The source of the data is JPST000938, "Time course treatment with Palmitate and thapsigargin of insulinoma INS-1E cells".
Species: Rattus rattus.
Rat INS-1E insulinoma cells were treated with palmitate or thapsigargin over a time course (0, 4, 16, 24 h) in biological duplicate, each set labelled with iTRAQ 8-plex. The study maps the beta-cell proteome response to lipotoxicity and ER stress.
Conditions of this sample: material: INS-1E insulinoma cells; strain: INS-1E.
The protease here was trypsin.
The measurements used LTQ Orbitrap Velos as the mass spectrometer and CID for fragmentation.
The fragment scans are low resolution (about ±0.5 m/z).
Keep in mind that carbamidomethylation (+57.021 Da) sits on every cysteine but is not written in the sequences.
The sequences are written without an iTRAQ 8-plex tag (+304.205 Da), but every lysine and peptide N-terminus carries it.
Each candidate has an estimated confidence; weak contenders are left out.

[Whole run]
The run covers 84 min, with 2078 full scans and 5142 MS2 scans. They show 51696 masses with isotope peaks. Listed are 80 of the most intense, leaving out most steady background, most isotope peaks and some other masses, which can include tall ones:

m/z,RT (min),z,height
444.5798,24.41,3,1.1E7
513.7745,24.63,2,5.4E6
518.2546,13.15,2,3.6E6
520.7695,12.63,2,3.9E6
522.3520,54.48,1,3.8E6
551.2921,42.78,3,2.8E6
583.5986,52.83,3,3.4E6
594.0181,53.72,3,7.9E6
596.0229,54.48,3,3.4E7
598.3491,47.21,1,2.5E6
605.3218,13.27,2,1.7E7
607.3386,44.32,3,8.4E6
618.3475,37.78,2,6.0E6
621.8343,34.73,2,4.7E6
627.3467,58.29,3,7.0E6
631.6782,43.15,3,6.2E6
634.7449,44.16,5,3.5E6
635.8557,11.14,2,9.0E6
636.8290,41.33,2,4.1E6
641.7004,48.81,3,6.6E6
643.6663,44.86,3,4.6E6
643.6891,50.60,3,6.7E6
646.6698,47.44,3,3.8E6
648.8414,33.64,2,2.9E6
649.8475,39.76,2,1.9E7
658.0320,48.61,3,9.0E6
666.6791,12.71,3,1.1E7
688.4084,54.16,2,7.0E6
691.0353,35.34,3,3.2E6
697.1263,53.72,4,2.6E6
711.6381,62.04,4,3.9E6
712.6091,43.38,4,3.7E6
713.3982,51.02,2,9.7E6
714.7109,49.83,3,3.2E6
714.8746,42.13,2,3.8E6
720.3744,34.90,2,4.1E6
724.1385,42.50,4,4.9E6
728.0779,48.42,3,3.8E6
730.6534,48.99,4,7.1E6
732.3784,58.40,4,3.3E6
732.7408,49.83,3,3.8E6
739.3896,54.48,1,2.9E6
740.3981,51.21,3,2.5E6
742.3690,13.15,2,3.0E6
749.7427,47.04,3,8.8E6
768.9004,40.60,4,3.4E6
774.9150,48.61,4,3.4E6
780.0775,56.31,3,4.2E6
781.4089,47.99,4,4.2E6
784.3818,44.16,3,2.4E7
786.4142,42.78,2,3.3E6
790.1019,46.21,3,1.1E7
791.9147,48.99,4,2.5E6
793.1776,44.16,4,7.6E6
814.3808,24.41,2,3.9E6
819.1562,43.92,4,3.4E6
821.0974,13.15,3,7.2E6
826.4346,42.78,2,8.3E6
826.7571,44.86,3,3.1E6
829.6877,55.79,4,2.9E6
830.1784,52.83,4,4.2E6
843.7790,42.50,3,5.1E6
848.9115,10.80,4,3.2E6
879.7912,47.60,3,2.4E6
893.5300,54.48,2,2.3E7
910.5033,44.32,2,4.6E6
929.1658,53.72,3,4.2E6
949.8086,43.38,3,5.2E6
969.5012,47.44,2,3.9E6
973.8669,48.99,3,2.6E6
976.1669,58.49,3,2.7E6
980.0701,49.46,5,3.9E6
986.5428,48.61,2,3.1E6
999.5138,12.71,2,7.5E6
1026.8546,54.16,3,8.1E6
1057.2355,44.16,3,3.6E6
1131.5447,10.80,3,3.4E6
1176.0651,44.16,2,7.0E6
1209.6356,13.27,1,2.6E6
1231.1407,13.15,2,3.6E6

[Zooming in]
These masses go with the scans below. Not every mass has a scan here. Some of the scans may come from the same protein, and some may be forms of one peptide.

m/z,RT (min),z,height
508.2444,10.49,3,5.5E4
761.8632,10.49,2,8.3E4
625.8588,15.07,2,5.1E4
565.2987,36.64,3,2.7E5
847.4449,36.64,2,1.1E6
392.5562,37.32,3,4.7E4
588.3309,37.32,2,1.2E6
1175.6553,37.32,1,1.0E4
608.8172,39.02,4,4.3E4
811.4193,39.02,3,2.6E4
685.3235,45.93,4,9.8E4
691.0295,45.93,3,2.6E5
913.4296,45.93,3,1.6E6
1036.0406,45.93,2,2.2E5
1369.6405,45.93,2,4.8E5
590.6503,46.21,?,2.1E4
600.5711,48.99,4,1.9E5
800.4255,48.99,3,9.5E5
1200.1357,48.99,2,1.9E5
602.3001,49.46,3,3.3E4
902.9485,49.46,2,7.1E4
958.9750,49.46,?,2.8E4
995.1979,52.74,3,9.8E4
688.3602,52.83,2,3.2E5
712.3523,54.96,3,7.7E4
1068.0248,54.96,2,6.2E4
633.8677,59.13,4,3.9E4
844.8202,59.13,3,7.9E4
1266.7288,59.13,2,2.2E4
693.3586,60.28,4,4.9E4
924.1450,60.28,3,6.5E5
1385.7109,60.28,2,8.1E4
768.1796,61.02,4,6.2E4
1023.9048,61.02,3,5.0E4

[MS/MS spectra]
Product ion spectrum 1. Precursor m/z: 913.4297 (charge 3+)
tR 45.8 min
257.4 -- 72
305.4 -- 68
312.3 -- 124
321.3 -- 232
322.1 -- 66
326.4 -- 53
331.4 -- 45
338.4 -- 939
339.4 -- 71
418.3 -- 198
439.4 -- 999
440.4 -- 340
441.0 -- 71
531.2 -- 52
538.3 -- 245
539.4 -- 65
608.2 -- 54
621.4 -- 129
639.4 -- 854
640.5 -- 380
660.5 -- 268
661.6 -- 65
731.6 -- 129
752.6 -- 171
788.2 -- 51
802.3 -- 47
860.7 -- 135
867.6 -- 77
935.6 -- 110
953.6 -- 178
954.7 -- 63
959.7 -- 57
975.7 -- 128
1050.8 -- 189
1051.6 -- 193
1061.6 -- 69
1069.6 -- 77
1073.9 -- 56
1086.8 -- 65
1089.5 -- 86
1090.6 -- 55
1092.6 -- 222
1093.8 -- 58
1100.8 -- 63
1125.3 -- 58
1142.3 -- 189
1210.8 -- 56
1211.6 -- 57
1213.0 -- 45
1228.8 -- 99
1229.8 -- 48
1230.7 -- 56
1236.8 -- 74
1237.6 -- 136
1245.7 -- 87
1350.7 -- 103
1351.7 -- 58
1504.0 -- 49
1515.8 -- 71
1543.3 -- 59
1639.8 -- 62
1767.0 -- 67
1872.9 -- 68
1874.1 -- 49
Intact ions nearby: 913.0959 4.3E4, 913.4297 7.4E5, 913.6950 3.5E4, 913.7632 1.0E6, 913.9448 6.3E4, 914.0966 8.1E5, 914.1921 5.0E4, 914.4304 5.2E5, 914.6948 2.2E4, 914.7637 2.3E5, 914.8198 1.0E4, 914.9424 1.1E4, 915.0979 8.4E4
Proposed peptide: LIEAEDNM(ox)NCQM(ox)SNITVTYR (confidence 0.99)
Identified fragments: y2-17 (321.3), y2 (338.4), b1 (418.3), y3 (439.4), y3+i (440.4), y4 (538.3), y4+i (539.4), y5-18 (621.4), y5 (639.4), y5+i (640.5), b3 (660.5), b3+i (661.6), b4 (731.6), y6 (752.6), b5 (860.7), y8-18 (935.6), y8 (953.6), y8+i (954.7), b6 (975.7), b15^2 (1050.8), b7 (1089.5), b7+i (1090.6), y9 (1100.8), y10-18 (1210.8), y10 (1228.8), y10+i (1229.8), b8 (1236.8), b9 (1350.7), b9+i (1351.7), b13 (1872.9)

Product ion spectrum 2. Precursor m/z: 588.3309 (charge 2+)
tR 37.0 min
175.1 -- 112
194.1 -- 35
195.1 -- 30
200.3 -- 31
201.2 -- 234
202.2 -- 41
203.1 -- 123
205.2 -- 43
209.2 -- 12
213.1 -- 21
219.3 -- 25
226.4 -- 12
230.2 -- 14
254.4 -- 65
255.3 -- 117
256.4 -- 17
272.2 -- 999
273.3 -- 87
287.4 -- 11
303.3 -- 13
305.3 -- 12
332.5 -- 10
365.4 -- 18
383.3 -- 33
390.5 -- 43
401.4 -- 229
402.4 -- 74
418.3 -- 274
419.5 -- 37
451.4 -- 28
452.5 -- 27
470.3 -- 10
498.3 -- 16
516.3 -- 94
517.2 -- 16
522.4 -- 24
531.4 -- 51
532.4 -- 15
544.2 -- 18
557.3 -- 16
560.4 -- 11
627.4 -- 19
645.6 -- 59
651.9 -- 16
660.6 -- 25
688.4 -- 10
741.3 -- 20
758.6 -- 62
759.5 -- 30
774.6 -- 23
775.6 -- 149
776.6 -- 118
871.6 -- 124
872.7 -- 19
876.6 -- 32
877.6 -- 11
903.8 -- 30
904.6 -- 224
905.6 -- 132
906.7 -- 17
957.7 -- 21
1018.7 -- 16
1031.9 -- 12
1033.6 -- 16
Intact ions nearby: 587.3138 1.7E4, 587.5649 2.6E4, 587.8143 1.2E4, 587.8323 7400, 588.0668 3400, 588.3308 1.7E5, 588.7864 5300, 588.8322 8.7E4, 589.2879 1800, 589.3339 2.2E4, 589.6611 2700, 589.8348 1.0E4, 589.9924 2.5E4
Proposed peptide: LLEDEPR (confidence 0.99)
Identified fragments: y1 (175.1), y2-17 (255.3), y2 (272.2), y3-18 (383.3), a1 (390.5), y3 (401.4), y3+i (402.4), b1 (418.3), b1+i (419.5), y4 (516.3), y4+i (517.2), b2 (531.4), b2+i (532.4), b3 (660.6), b4 (775.6), a5 (876.6), b5 (904.6), b5+i (905.6)

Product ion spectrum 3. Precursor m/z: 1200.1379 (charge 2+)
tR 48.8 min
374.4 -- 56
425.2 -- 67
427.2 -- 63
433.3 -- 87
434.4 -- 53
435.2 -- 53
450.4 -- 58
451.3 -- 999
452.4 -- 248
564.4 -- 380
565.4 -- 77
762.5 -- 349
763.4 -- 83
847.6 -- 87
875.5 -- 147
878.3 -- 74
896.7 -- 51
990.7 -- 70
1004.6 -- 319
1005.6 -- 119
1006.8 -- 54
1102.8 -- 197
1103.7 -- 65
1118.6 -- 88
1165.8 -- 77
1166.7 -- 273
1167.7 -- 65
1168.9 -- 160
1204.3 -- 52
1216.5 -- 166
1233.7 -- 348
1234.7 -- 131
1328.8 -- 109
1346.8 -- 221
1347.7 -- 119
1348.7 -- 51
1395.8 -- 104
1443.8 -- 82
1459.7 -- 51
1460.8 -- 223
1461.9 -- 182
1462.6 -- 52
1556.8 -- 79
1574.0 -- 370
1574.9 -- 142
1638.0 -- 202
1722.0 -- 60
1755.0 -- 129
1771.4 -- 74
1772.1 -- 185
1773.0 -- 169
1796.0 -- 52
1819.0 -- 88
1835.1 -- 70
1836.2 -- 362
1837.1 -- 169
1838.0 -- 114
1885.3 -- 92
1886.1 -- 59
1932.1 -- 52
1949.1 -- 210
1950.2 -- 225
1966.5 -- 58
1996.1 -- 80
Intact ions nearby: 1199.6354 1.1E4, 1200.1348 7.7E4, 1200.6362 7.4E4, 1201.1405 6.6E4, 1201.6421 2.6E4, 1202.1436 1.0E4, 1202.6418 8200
Proposed peptide: SNQQLENDLNLM(ox)DIK (confidence 0.99)
Identified fragments: y1-18 (433.3), y1 (451.3), y1+i (452.4), y2 (564.4), y2+i (565.4), b4 (762.5), b4+i (763.4), a5 (847.6), b5 (875.5), b6 (1004.6), b6+i (1005.6), b7 (1118.6), y7 (1166.7), y7+i (1167.7), b8-17 (1216.5), b8 (1233.7), b8+i (1234.7), b9-18 (1328.8), b9 (1346.8), b9+i (1347.7), y9 (1395.8), b10-17 (1443.8), b10 (1460.8), b10+i (1461.9), b11-17 (1556.8), b11 (1574.0), b11+i (1574.9), y11 (1638.0), b13-17 (1819.0), b13 (1836.2), b13+i (1837.1), b14-17 (1932.1), b14 (1949.1), b14+i (1950.2)

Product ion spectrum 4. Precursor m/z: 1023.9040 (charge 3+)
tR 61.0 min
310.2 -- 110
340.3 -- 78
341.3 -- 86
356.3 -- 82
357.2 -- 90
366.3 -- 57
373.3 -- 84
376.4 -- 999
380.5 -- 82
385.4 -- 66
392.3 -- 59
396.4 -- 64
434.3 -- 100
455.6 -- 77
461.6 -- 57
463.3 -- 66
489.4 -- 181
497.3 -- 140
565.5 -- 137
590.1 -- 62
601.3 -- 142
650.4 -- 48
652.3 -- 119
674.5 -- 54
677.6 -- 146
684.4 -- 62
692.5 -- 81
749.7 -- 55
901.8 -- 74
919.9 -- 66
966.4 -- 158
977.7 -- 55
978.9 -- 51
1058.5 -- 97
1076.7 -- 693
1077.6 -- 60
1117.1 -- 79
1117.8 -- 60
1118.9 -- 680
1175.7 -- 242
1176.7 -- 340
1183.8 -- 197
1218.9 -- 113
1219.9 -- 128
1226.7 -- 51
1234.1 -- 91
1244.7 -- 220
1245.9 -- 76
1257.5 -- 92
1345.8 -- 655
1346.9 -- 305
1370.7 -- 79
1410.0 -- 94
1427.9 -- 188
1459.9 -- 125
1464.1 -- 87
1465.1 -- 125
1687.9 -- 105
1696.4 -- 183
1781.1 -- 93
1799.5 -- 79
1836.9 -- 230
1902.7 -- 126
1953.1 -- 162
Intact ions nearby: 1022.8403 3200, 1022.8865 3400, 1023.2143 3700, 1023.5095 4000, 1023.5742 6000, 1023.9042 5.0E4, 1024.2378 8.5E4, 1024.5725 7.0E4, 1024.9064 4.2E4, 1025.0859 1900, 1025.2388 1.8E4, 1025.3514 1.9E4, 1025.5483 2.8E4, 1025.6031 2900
Proposed peptide: ALPDM(ox)EVVGLNFSSATTPELLLK (confidence 0.99)
Identified fragments: b1 (376.4), y1-17 (434.3), b2 (489.4), y3 (677.6), y5-18 (901.8), y7 (1117.8), b8 (1175.7), y8 (1218.9), b21-18^2 (1244.7), b10 (1345.8), b10+i (1346.9), b11 (1459.9), y11 (1464.1), b14 (1781.1), b16 (1953.1)

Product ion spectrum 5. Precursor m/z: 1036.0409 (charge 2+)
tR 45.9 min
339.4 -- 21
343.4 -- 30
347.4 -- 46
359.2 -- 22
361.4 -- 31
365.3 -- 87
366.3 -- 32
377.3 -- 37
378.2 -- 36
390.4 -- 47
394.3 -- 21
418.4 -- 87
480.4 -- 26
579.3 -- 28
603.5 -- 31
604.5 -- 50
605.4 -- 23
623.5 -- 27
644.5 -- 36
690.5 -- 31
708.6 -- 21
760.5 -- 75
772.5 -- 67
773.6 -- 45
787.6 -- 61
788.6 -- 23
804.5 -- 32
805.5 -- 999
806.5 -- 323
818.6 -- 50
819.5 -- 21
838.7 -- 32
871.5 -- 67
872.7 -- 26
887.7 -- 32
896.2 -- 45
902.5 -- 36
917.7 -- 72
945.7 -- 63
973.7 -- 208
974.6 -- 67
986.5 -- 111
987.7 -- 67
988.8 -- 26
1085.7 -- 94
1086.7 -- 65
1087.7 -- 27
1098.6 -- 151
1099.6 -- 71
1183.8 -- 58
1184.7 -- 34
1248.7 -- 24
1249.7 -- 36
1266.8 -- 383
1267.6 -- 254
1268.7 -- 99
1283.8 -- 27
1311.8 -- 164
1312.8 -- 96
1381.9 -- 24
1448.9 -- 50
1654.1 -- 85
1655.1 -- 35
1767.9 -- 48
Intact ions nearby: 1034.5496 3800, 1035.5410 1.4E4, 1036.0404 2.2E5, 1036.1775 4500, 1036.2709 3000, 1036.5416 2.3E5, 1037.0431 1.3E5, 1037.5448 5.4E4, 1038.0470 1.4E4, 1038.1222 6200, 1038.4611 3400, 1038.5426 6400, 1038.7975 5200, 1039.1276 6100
Proposed peptide: LGQSDPAPLQHQVDVY (confidence 0.99)
Identified fragments: a1 (390.4), b1 (418.4), b3 (603.5), y5 (623.5), b4 (690.5), y6 (760.5), b5-18 (787.6), b5 (805.5), b5+i (806.5), y7-17 (871.5), y7-17+i (872.7), b6 (902.5), a7 (945.7), b7 (973.7), b7+i (974.6), y9 (1098.6), y9+i (1099.6), b9 (1183.8), b9+i (1184.7), y11-18 (1248.7), y11-17 (1249.7), y11 (1266.8), y11+i (1267.6), a10 (1283.8), b10 (1311.8), b10+i (1312.8), y12 (1381.9), b11 (1448.9), y15 (1654.1), y15+i (1655.1)

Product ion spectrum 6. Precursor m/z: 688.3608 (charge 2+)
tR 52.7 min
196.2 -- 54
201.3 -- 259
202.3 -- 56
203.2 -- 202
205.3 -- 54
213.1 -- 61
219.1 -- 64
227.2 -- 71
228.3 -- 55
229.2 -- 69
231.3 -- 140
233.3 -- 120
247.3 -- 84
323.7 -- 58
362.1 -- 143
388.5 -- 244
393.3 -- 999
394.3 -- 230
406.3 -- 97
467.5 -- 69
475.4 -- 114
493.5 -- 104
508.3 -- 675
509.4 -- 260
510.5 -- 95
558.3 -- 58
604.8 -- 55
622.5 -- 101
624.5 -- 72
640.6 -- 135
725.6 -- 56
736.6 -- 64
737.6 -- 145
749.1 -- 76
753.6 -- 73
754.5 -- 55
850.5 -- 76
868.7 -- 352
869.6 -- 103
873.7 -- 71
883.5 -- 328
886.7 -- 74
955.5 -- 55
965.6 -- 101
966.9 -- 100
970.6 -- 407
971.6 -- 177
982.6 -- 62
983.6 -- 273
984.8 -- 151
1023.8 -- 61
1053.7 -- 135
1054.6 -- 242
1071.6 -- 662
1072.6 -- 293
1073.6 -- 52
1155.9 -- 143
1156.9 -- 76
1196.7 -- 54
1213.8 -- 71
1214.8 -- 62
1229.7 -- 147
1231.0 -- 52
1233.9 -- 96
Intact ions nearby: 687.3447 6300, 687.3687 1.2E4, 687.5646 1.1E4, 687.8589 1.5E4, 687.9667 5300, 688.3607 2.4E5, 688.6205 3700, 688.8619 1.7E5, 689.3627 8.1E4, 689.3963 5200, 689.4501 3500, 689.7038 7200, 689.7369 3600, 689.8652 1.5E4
Proposed peptide: TSFLDDAFR (confidence 0.99)
Identified fragments: y3 (393.3), y3+i (394.3), b1 (406.3), b2-18 (475.4), b2 (493.5), y4 (508.3), y4+i (509.4), b3-18 (622.5), b3 (640.6), a4 (725.6), b4 (753.6), b5-18 (850.5), b5 (868.7), b5+i (869.6), y7 (883.5), b6-18 (965.6), y8 (970.6), y8+i (971.6), b6 (983.6), b6+i (984.8), b7 (1054.6)

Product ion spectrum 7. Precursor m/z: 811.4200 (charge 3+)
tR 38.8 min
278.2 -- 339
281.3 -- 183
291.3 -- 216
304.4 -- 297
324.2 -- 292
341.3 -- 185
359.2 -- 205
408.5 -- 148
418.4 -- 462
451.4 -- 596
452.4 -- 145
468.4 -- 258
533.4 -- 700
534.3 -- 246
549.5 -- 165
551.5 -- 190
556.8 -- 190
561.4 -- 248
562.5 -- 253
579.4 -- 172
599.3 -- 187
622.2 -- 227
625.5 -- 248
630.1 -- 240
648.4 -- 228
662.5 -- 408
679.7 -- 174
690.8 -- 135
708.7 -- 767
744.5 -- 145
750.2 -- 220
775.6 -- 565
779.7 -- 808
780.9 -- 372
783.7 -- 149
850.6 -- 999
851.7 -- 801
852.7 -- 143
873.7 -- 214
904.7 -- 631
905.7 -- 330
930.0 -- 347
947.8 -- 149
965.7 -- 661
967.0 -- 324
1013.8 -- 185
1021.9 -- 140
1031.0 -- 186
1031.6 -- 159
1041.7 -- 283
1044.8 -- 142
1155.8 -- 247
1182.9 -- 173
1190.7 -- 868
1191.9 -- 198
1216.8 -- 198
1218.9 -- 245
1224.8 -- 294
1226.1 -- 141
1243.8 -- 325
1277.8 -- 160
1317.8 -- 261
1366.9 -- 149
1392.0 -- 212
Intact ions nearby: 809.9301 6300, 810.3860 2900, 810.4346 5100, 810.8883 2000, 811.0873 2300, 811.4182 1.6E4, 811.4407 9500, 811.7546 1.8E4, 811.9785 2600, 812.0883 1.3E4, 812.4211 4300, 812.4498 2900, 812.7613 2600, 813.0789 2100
Proposed peptide: IDEIEHNSPQDAAEQK (confidence 0.99)
Identified fragments: b1 (418.4), y1 (451.4), y1+i (452.4), b2 (533.4), b2+i (534.3), y2-18 (561.4), y2-17 (562.5), y2 (579.4), b8^2 (622.2), b3 (662.5), y3 (708.7), b4 (775.6), y4 (779.7), y4+i (780.9), y5 (850.6), b5 (904.7), b5+i (905.7), y6 (965.7), b6 (1041.7), b7 (1155.8), y8 (1190.7), y8+i (1191.9), y9 (1277.8)

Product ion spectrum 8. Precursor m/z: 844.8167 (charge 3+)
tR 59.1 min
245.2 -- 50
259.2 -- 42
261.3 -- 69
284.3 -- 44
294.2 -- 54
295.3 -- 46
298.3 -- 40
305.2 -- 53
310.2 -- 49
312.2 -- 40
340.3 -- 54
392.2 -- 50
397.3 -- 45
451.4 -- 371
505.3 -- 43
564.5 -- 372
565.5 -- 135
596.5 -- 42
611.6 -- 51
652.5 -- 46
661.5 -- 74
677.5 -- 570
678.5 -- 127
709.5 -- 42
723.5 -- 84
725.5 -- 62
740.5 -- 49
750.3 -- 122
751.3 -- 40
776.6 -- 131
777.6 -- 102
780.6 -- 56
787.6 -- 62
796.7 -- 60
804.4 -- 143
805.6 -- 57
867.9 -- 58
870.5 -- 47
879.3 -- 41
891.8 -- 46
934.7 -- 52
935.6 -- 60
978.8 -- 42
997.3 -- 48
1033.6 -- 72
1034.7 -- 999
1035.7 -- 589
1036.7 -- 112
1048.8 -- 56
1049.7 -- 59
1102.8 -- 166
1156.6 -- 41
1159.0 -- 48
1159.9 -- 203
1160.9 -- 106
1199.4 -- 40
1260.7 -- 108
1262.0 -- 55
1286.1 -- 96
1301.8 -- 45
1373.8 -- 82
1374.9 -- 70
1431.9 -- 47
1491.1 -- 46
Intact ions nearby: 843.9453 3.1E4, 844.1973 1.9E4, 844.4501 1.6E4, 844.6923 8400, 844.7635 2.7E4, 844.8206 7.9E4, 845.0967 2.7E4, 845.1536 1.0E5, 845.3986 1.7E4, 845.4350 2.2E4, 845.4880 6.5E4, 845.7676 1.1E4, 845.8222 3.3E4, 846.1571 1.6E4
Proposed peptide: LENYPIPELGPNDVLLK (confidence 0.99)
Identified fragments: y1 (451.4), y2 (564.5), y2+i (565.5), b3 (661.5), y3 (677.5), y3+i (678.5), y11^2 (750.3), y4 (776.6), b13^2 (879.3), y5 (891.8), b6 (1034.7), b6+i (1035.7), y7 (1102.8), y8 (1159.9), y8+i (1160.9), b8 (1260.7), b9 (1373.8), b9+i (1374.9)

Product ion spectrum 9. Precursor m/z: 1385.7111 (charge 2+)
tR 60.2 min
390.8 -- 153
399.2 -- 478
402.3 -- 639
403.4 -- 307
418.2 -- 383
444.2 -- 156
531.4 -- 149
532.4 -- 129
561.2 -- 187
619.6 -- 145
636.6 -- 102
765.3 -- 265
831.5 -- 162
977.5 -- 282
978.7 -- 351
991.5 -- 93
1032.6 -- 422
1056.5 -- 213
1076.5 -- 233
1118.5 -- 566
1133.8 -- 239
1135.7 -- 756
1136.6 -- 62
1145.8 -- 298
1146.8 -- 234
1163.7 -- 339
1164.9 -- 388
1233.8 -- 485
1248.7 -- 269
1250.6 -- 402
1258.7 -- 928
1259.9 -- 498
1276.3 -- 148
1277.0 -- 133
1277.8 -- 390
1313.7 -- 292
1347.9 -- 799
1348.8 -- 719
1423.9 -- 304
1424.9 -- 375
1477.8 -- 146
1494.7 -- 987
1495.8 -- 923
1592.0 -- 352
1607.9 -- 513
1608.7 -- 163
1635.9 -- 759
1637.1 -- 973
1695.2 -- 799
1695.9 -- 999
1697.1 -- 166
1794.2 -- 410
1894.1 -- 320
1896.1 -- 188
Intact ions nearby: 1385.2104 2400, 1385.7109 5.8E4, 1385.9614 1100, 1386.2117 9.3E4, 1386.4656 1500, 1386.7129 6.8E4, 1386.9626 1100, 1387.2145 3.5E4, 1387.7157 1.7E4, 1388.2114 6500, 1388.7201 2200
Proposed peptide: LISQACVSIFPDSGNFNVDNIR (confidence 0.99)
Identified fragments: y3 (402.3), b1 (418.2), b2 (531.4), b6 or y17^2 (977.5), y8 (991.5), b7 (1076.5), y10 (1135.7), y10+i (1136.6), b8-18 (1145.8), b8 (1163.7), a9 (1248.7), y11 (1250.6), b9-18 (1258.7), b9-18+i (1259.9), b9 (1277.0), y12 (1347.9), y12+i (1348.8), b10 (1423.9), y13-17 (1477.8), y13 (1494.7), y13+i (1495.8), y14 (1607.9), b12 (1635.9), y15 (1695.2), y16 (1794.2), b15 (1894.1)

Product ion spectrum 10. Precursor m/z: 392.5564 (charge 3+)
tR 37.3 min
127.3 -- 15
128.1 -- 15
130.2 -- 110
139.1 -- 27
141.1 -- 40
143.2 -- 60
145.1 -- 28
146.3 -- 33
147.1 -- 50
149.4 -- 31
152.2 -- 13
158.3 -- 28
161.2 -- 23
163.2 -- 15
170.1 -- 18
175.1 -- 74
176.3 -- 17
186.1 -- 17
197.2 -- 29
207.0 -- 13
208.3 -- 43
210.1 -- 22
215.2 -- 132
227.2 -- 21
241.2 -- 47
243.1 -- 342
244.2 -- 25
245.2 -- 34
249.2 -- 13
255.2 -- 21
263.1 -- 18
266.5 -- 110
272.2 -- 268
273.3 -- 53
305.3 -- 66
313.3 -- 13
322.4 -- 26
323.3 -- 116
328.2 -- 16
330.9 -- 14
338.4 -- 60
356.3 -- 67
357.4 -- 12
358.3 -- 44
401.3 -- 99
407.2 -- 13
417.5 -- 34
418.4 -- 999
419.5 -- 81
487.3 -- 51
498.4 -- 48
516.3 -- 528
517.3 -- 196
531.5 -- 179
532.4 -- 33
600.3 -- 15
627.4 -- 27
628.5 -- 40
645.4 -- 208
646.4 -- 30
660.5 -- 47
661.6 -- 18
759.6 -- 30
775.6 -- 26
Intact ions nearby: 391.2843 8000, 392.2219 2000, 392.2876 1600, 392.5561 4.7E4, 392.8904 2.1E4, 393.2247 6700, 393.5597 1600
The same neutral mass as scan 2, in a different charge state and at about the same time. The peaks in common include that scan's b1, b2, b3, b4, y1, y2, y3 and y4.
Proposed peptide: LLEDEPR (confidence 0.99)
Identified fragments: y1 (175.1), y2-17 (255.2), b2^2 (266.5), y2 (272.2), y5^2 (323.3), y3 (401.3), b1 (418.4), b1+i (419.5), y4 (516.3), y4+i (517.3), b2 (531.5), b2+i (532.4), y5-18 (627.4), y5 (645.4), y5+i (646.4), b3 (660.5), b3+i (661.6), b4 (775.6)

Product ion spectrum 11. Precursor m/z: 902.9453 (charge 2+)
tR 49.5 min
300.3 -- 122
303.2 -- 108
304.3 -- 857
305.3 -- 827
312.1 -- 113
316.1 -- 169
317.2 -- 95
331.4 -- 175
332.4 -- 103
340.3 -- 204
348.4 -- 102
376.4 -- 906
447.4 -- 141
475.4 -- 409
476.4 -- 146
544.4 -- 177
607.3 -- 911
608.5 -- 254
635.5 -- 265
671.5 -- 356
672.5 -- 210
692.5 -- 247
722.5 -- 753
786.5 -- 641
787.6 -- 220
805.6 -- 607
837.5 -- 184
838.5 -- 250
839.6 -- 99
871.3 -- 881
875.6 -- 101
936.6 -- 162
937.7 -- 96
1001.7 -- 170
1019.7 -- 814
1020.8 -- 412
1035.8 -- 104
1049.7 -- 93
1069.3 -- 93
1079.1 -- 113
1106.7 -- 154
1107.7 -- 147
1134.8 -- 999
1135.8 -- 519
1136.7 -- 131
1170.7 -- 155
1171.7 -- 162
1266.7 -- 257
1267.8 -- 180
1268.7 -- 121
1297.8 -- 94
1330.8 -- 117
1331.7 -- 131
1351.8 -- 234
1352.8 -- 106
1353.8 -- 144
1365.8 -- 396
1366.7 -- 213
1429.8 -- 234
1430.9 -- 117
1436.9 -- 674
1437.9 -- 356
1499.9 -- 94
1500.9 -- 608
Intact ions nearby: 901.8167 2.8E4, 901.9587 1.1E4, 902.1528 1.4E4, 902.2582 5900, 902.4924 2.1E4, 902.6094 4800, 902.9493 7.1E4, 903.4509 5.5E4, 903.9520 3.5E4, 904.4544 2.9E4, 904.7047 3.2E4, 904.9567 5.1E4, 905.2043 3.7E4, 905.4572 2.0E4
Proposed peptide: AVCGLVDDYSM(ox)VR (confidence 0.99)
Identified fragments: a1 (348.4), b1 (376.4), a2 (447.4), b2 (475.4), b2+i (476.4), b3 (635.5), y5 (671.5), b4 (692.5), y6 (786.5), b5 (805.6), b7-18 (1001.7), b7 (1019.7), b7+i (1020.8), b8 (1134.8), b8+i (1135.8), y10 (1170.7), b9 (1297.8), y11 (1330.8), y12 (1429.8), y12+i (1430.9)

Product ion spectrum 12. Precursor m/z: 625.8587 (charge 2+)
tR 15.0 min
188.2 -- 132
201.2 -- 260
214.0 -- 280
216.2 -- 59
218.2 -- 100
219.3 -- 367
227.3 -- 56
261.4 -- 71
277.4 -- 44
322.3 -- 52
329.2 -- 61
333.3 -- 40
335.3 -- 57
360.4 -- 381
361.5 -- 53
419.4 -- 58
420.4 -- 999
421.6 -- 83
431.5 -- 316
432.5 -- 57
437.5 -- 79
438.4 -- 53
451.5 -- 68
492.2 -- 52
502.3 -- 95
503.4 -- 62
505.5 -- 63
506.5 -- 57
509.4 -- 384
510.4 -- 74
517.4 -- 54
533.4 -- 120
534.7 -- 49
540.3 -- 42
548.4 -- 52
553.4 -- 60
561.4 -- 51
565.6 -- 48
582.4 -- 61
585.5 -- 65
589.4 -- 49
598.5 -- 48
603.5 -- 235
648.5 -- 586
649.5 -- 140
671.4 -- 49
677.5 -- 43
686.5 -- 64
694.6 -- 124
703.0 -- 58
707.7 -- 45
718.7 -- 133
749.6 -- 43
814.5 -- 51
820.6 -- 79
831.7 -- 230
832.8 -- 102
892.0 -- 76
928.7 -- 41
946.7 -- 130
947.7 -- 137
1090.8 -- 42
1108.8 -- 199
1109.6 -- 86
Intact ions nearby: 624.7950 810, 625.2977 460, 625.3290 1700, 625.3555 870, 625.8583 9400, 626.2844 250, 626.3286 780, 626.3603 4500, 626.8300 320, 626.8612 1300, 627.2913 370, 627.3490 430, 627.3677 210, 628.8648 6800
Proposed peptide: DLVVTPM(ox)R (confidence 0.25) / IREQSSAR (confidence 0.10)
Another sequence also explains some of the peaks.
Identified fragments, assuming the first: y2 (322.3), y3 (419.4), b1 (420.4), b1+i (421.6), y4-18 (502.3), a2 (505.5), b2 (533.4), y6 (718.7), y7 (831.7)

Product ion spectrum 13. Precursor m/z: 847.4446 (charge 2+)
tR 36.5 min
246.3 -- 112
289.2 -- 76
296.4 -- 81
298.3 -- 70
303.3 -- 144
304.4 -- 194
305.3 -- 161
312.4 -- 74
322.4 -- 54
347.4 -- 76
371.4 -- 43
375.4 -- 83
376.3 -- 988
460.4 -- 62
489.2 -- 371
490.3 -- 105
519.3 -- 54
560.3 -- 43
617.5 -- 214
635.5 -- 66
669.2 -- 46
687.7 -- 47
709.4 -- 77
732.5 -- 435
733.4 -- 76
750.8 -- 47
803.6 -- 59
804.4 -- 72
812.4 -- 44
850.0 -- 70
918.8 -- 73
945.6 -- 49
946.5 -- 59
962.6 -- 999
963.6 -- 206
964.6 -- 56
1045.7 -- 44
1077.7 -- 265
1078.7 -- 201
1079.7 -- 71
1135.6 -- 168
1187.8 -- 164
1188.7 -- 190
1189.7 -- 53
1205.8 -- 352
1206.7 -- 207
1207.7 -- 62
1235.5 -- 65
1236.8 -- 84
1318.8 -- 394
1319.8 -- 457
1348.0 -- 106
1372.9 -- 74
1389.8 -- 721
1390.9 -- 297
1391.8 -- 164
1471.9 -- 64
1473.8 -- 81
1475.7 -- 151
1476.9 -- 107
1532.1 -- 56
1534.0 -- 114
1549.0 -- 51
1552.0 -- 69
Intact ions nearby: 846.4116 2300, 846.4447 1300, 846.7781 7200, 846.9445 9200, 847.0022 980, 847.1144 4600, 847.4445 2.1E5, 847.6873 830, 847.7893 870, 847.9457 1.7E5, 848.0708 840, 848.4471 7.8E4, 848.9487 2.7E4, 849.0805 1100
Proposed peptide: AIQDDCQVITAR (confidence 0.99)
Identified fragments: y2 (246.3), y3 (347.4), b1 (376.3), y4 (460.4), b2 (489.2), b2+i (490.3), b3 (617.5), b4 (732.5), b4+i (733.4), y8-17 (945.6), y8 (962.6), y8+i (963.6), y9 (1077.7), y9+i (1078.7), b7 (1135.6), y10-18 (1187.8), y10-17 (1188.7), y10-17+i (1189.7), y10 (1205.8), y10+i (1206.7), y11 (1318.8), b9 (1348.0)

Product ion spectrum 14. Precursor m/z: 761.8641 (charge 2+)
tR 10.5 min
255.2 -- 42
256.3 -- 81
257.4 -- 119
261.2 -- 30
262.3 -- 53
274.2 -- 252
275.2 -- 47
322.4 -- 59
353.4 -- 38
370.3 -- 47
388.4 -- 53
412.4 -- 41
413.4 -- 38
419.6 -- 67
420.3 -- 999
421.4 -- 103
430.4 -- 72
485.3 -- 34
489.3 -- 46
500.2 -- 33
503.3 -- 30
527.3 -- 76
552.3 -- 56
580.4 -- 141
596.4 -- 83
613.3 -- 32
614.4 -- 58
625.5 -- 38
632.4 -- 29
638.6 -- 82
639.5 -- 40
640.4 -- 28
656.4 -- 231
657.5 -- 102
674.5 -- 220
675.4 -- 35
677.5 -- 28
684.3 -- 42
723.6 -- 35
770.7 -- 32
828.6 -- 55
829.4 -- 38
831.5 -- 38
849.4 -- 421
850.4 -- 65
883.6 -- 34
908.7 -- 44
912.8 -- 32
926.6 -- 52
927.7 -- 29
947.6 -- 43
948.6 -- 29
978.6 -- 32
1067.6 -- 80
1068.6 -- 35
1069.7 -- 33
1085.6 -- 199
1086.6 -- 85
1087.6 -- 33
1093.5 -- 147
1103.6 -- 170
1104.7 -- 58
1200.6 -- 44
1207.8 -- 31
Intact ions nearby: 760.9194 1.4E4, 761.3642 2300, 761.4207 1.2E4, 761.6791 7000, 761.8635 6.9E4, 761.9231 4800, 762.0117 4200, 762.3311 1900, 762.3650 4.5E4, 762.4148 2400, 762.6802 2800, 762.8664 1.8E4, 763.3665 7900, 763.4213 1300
Proposed peptide: DCPGDEDRVR (confidence 0.99)
Identified fragments: y2-18 (256.3), y2 (274.2), y3-18 (412.4), b1 (420.3), b1+i (421.4), y3 (430.4), y4-18 (527.3), b2 (580.4), y5-18 (656.4), y5-18+i (657.5), y5 (674.5), y5+i (675.4), b3 (677.5), b5-18 (831.5), b5 (849.4), b5+i (850.4), b6 (978.6), y9-18 (1085.6), y9-18+i (1086.6), b7 (1093.5), y9 (1103.6), y9+i (1104.7)

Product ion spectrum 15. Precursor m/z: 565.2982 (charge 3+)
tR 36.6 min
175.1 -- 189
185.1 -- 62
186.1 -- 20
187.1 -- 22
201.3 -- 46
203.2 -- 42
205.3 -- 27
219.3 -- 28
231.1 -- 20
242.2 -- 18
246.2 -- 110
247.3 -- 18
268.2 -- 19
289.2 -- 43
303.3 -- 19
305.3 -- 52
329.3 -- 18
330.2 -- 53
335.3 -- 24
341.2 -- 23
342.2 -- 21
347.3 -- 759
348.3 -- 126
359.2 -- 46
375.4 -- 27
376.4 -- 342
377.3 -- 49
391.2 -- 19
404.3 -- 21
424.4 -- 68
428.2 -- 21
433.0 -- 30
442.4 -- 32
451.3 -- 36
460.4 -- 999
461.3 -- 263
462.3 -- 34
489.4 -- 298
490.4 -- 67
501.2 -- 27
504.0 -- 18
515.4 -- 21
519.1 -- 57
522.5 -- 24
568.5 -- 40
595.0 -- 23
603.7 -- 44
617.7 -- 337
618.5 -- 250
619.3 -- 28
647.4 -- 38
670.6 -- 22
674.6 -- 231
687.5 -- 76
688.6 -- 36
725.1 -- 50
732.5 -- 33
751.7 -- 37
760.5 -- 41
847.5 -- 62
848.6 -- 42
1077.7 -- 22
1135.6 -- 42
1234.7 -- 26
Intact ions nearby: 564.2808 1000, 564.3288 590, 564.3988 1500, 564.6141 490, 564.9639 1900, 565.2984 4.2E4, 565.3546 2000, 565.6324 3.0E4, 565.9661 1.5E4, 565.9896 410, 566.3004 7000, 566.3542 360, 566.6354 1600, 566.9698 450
Same neutral mass as scan 13, at another charge and at about the same time. Shared peaks include scan 13's b1, b2, b4, b7, y2, y3, y4 and y9.
Proposed peptide: AIQDDCQVITAR (confidence 0.99)
Identified fragments: y1 (175.1), y2 (246.2), y3-17 (330.2), y3 (347.3), b1 (376.4), b1+i (377.3), y4-18 (442.4), y4 (460.4), y4+i (461.3), b2 (489.4), b2+i (490.4), b7^2 (568.5), b8^2 (617.7), b9^2 (674.6), y6 (687.5), y6+i (688.6), b10^2 (725.1), b4 (732.5), b11^2 (760.5), y9 (1077.7), b7 (1135.6), b8 (1234.7)

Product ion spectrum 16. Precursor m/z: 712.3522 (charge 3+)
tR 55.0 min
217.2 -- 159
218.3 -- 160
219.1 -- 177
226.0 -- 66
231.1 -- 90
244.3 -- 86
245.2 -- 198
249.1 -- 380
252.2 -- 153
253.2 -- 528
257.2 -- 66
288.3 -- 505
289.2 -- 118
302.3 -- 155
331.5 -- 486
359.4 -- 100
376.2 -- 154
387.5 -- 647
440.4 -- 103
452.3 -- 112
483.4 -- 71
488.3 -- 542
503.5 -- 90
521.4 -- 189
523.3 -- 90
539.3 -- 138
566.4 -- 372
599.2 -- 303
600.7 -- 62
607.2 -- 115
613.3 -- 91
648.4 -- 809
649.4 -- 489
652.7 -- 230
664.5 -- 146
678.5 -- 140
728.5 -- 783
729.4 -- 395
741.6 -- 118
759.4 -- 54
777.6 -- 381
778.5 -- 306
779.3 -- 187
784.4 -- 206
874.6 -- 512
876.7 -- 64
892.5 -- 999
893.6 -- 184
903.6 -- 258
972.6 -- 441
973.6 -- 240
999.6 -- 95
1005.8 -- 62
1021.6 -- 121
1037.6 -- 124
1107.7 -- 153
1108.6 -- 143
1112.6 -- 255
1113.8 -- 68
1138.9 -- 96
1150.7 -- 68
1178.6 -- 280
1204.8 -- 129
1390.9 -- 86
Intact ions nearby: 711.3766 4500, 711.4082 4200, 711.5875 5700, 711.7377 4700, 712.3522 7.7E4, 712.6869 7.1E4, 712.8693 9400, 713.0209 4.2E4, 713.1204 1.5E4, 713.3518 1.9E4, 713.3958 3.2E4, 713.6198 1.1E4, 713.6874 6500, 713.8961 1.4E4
Proposed peptide: M(ox)FEPFGTIDECTVLR (confidence 0.99)
Identified fragments: y2 (288.3), y3 (387.5), b1 (452.3), y4 (488.3), y8^2 (503.5), b2 (599.2), b8-18^2 (613.3), y5 (648.4), b3 (728.5), b3+i (729.4), y6-18 (759.4), y6 (777.6), y7 (892.5), y7+i (893.6), b5 (972.6), b5+i (973.6), y8 (1005.8), b7-18 (1112.6), b7-18+i (1113.8)

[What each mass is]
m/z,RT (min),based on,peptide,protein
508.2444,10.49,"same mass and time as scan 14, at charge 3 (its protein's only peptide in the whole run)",DCPGDEDRVR,Ccdc22 (rests on one peptide)
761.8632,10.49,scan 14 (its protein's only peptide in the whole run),DCPGDEDRVR,Ccdc22 (rests on one peptide)
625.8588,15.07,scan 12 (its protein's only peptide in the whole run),DLVVTPM(ox)R (only a guess),"Acnat2, if the peptide is right (rests on one peptide)"
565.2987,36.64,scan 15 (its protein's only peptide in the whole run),AIQDDCQVITAR,Vps51 (rests on one peptide)
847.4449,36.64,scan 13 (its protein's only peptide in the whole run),AIQDDCQVITAR,Vps51 (rests on one peptide)
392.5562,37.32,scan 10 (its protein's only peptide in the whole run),LLEDEPR,smctf-1 (rests on one peptide)
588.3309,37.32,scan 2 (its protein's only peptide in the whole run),LLEDEPR,smctf-1 (rests on one peptide)
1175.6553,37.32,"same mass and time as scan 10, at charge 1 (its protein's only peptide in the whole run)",LLEDEPR,smctf-1 (rests on one peptide)
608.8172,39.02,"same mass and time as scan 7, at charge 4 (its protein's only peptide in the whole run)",IDEIEHNSPQDAAEQK,Fas (rests on one peptide)
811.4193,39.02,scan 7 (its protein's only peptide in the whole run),IDEIEHNSPQDAAEQK,Fas (rests on one peptide)
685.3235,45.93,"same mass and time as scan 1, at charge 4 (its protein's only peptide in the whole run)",LIEAEDNM(ox)NCQM(ox)SNITVTYR,Snrpd3 (rests on one peptide)
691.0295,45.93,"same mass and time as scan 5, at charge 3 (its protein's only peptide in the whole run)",LGQSDPAPLQHQVDVY,Tkt (rests on one peptide)
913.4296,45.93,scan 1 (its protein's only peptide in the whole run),LIEAEDNM(ox)NCQM(ox)SNITVTYR,Snrpd3 (rests on one peptide)
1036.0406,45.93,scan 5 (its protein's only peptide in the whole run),LGQSDPAPLQHQVDVY,Tkt (rests on one peptide)
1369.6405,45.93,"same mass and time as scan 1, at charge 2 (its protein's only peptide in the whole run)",LIEAEDNM(ox)NCQM(ox)SNITVTYR,Snrpd3 (rests on one peptide)
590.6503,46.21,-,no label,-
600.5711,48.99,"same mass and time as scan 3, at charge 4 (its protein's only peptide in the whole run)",SNQQLENDLNLM(ox)DIK,Iqgap1 (rests on one peptide)
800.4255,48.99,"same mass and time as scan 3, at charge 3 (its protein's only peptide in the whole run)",SNQQLENDLNLM(ox)DIK,Iqgap1 (rests on one peptide)
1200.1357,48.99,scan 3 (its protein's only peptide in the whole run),SNQQLENDLNLM(ox)DIK,Iqgap1 (rests on one peptide)
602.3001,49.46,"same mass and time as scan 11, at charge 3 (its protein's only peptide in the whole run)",AVCGLVDDYSM(ox)VR,Gpn3 (rests on one peptide)
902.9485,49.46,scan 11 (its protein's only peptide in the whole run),AVCGLVDDYSM(ox)VR,Gpn3 (rests on one peptide)
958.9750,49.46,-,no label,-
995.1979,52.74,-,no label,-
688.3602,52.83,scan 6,TSFLDDAFR,Dync1h1
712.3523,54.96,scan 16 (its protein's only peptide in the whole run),M(ox)FEPFGTIDECTVLR,Celf3 (rests on one peptide)
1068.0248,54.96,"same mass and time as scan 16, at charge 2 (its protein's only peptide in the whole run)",M(ox)FEPFGTIDECTVLR,Celf3 (rests on one peptide)
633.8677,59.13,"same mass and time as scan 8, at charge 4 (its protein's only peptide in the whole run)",LENYPIPELGPNDVLLK,Sord (rests on one peptide)
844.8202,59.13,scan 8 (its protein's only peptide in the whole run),LENYPIPELGPNDVLLK,Sord (rests on one peptide)
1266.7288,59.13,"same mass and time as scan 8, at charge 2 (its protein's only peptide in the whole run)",LENYPIPELGPNDVLLK,Sord (rests on one peptide)
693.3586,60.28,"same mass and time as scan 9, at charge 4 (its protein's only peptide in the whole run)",LISQACVSIFPDSGNFNVDNIR,Cct8 (rests on one peptide)
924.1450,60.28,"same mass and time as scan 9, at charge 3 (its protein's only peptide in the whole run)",LISQACVSIFPDSGNFNVDNIR,Cct8 (rests on one peptide)
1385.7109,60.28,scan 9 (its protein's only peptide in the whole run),LISQACVSIFPDSGNFNVDNIR,Cct8 (rests on one peptide)
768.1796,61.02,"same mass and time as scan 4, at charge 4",ALPDM(ox)EVVGLNFSSATTPELLLK,Dync1h1
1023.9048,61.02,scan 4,ALPDM(ox)EVVGLNFSSATTPELLLK,Dync1h1

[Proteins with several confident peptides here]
- Scans 4 and 6: 2 peptides of Cytoplasmic dynein 1 heavy chain 1 (Dync1h1, P38650, Rattus norvegicus). These scans cover residues 2609-2631 and 3610-3618 of its 4644 residues.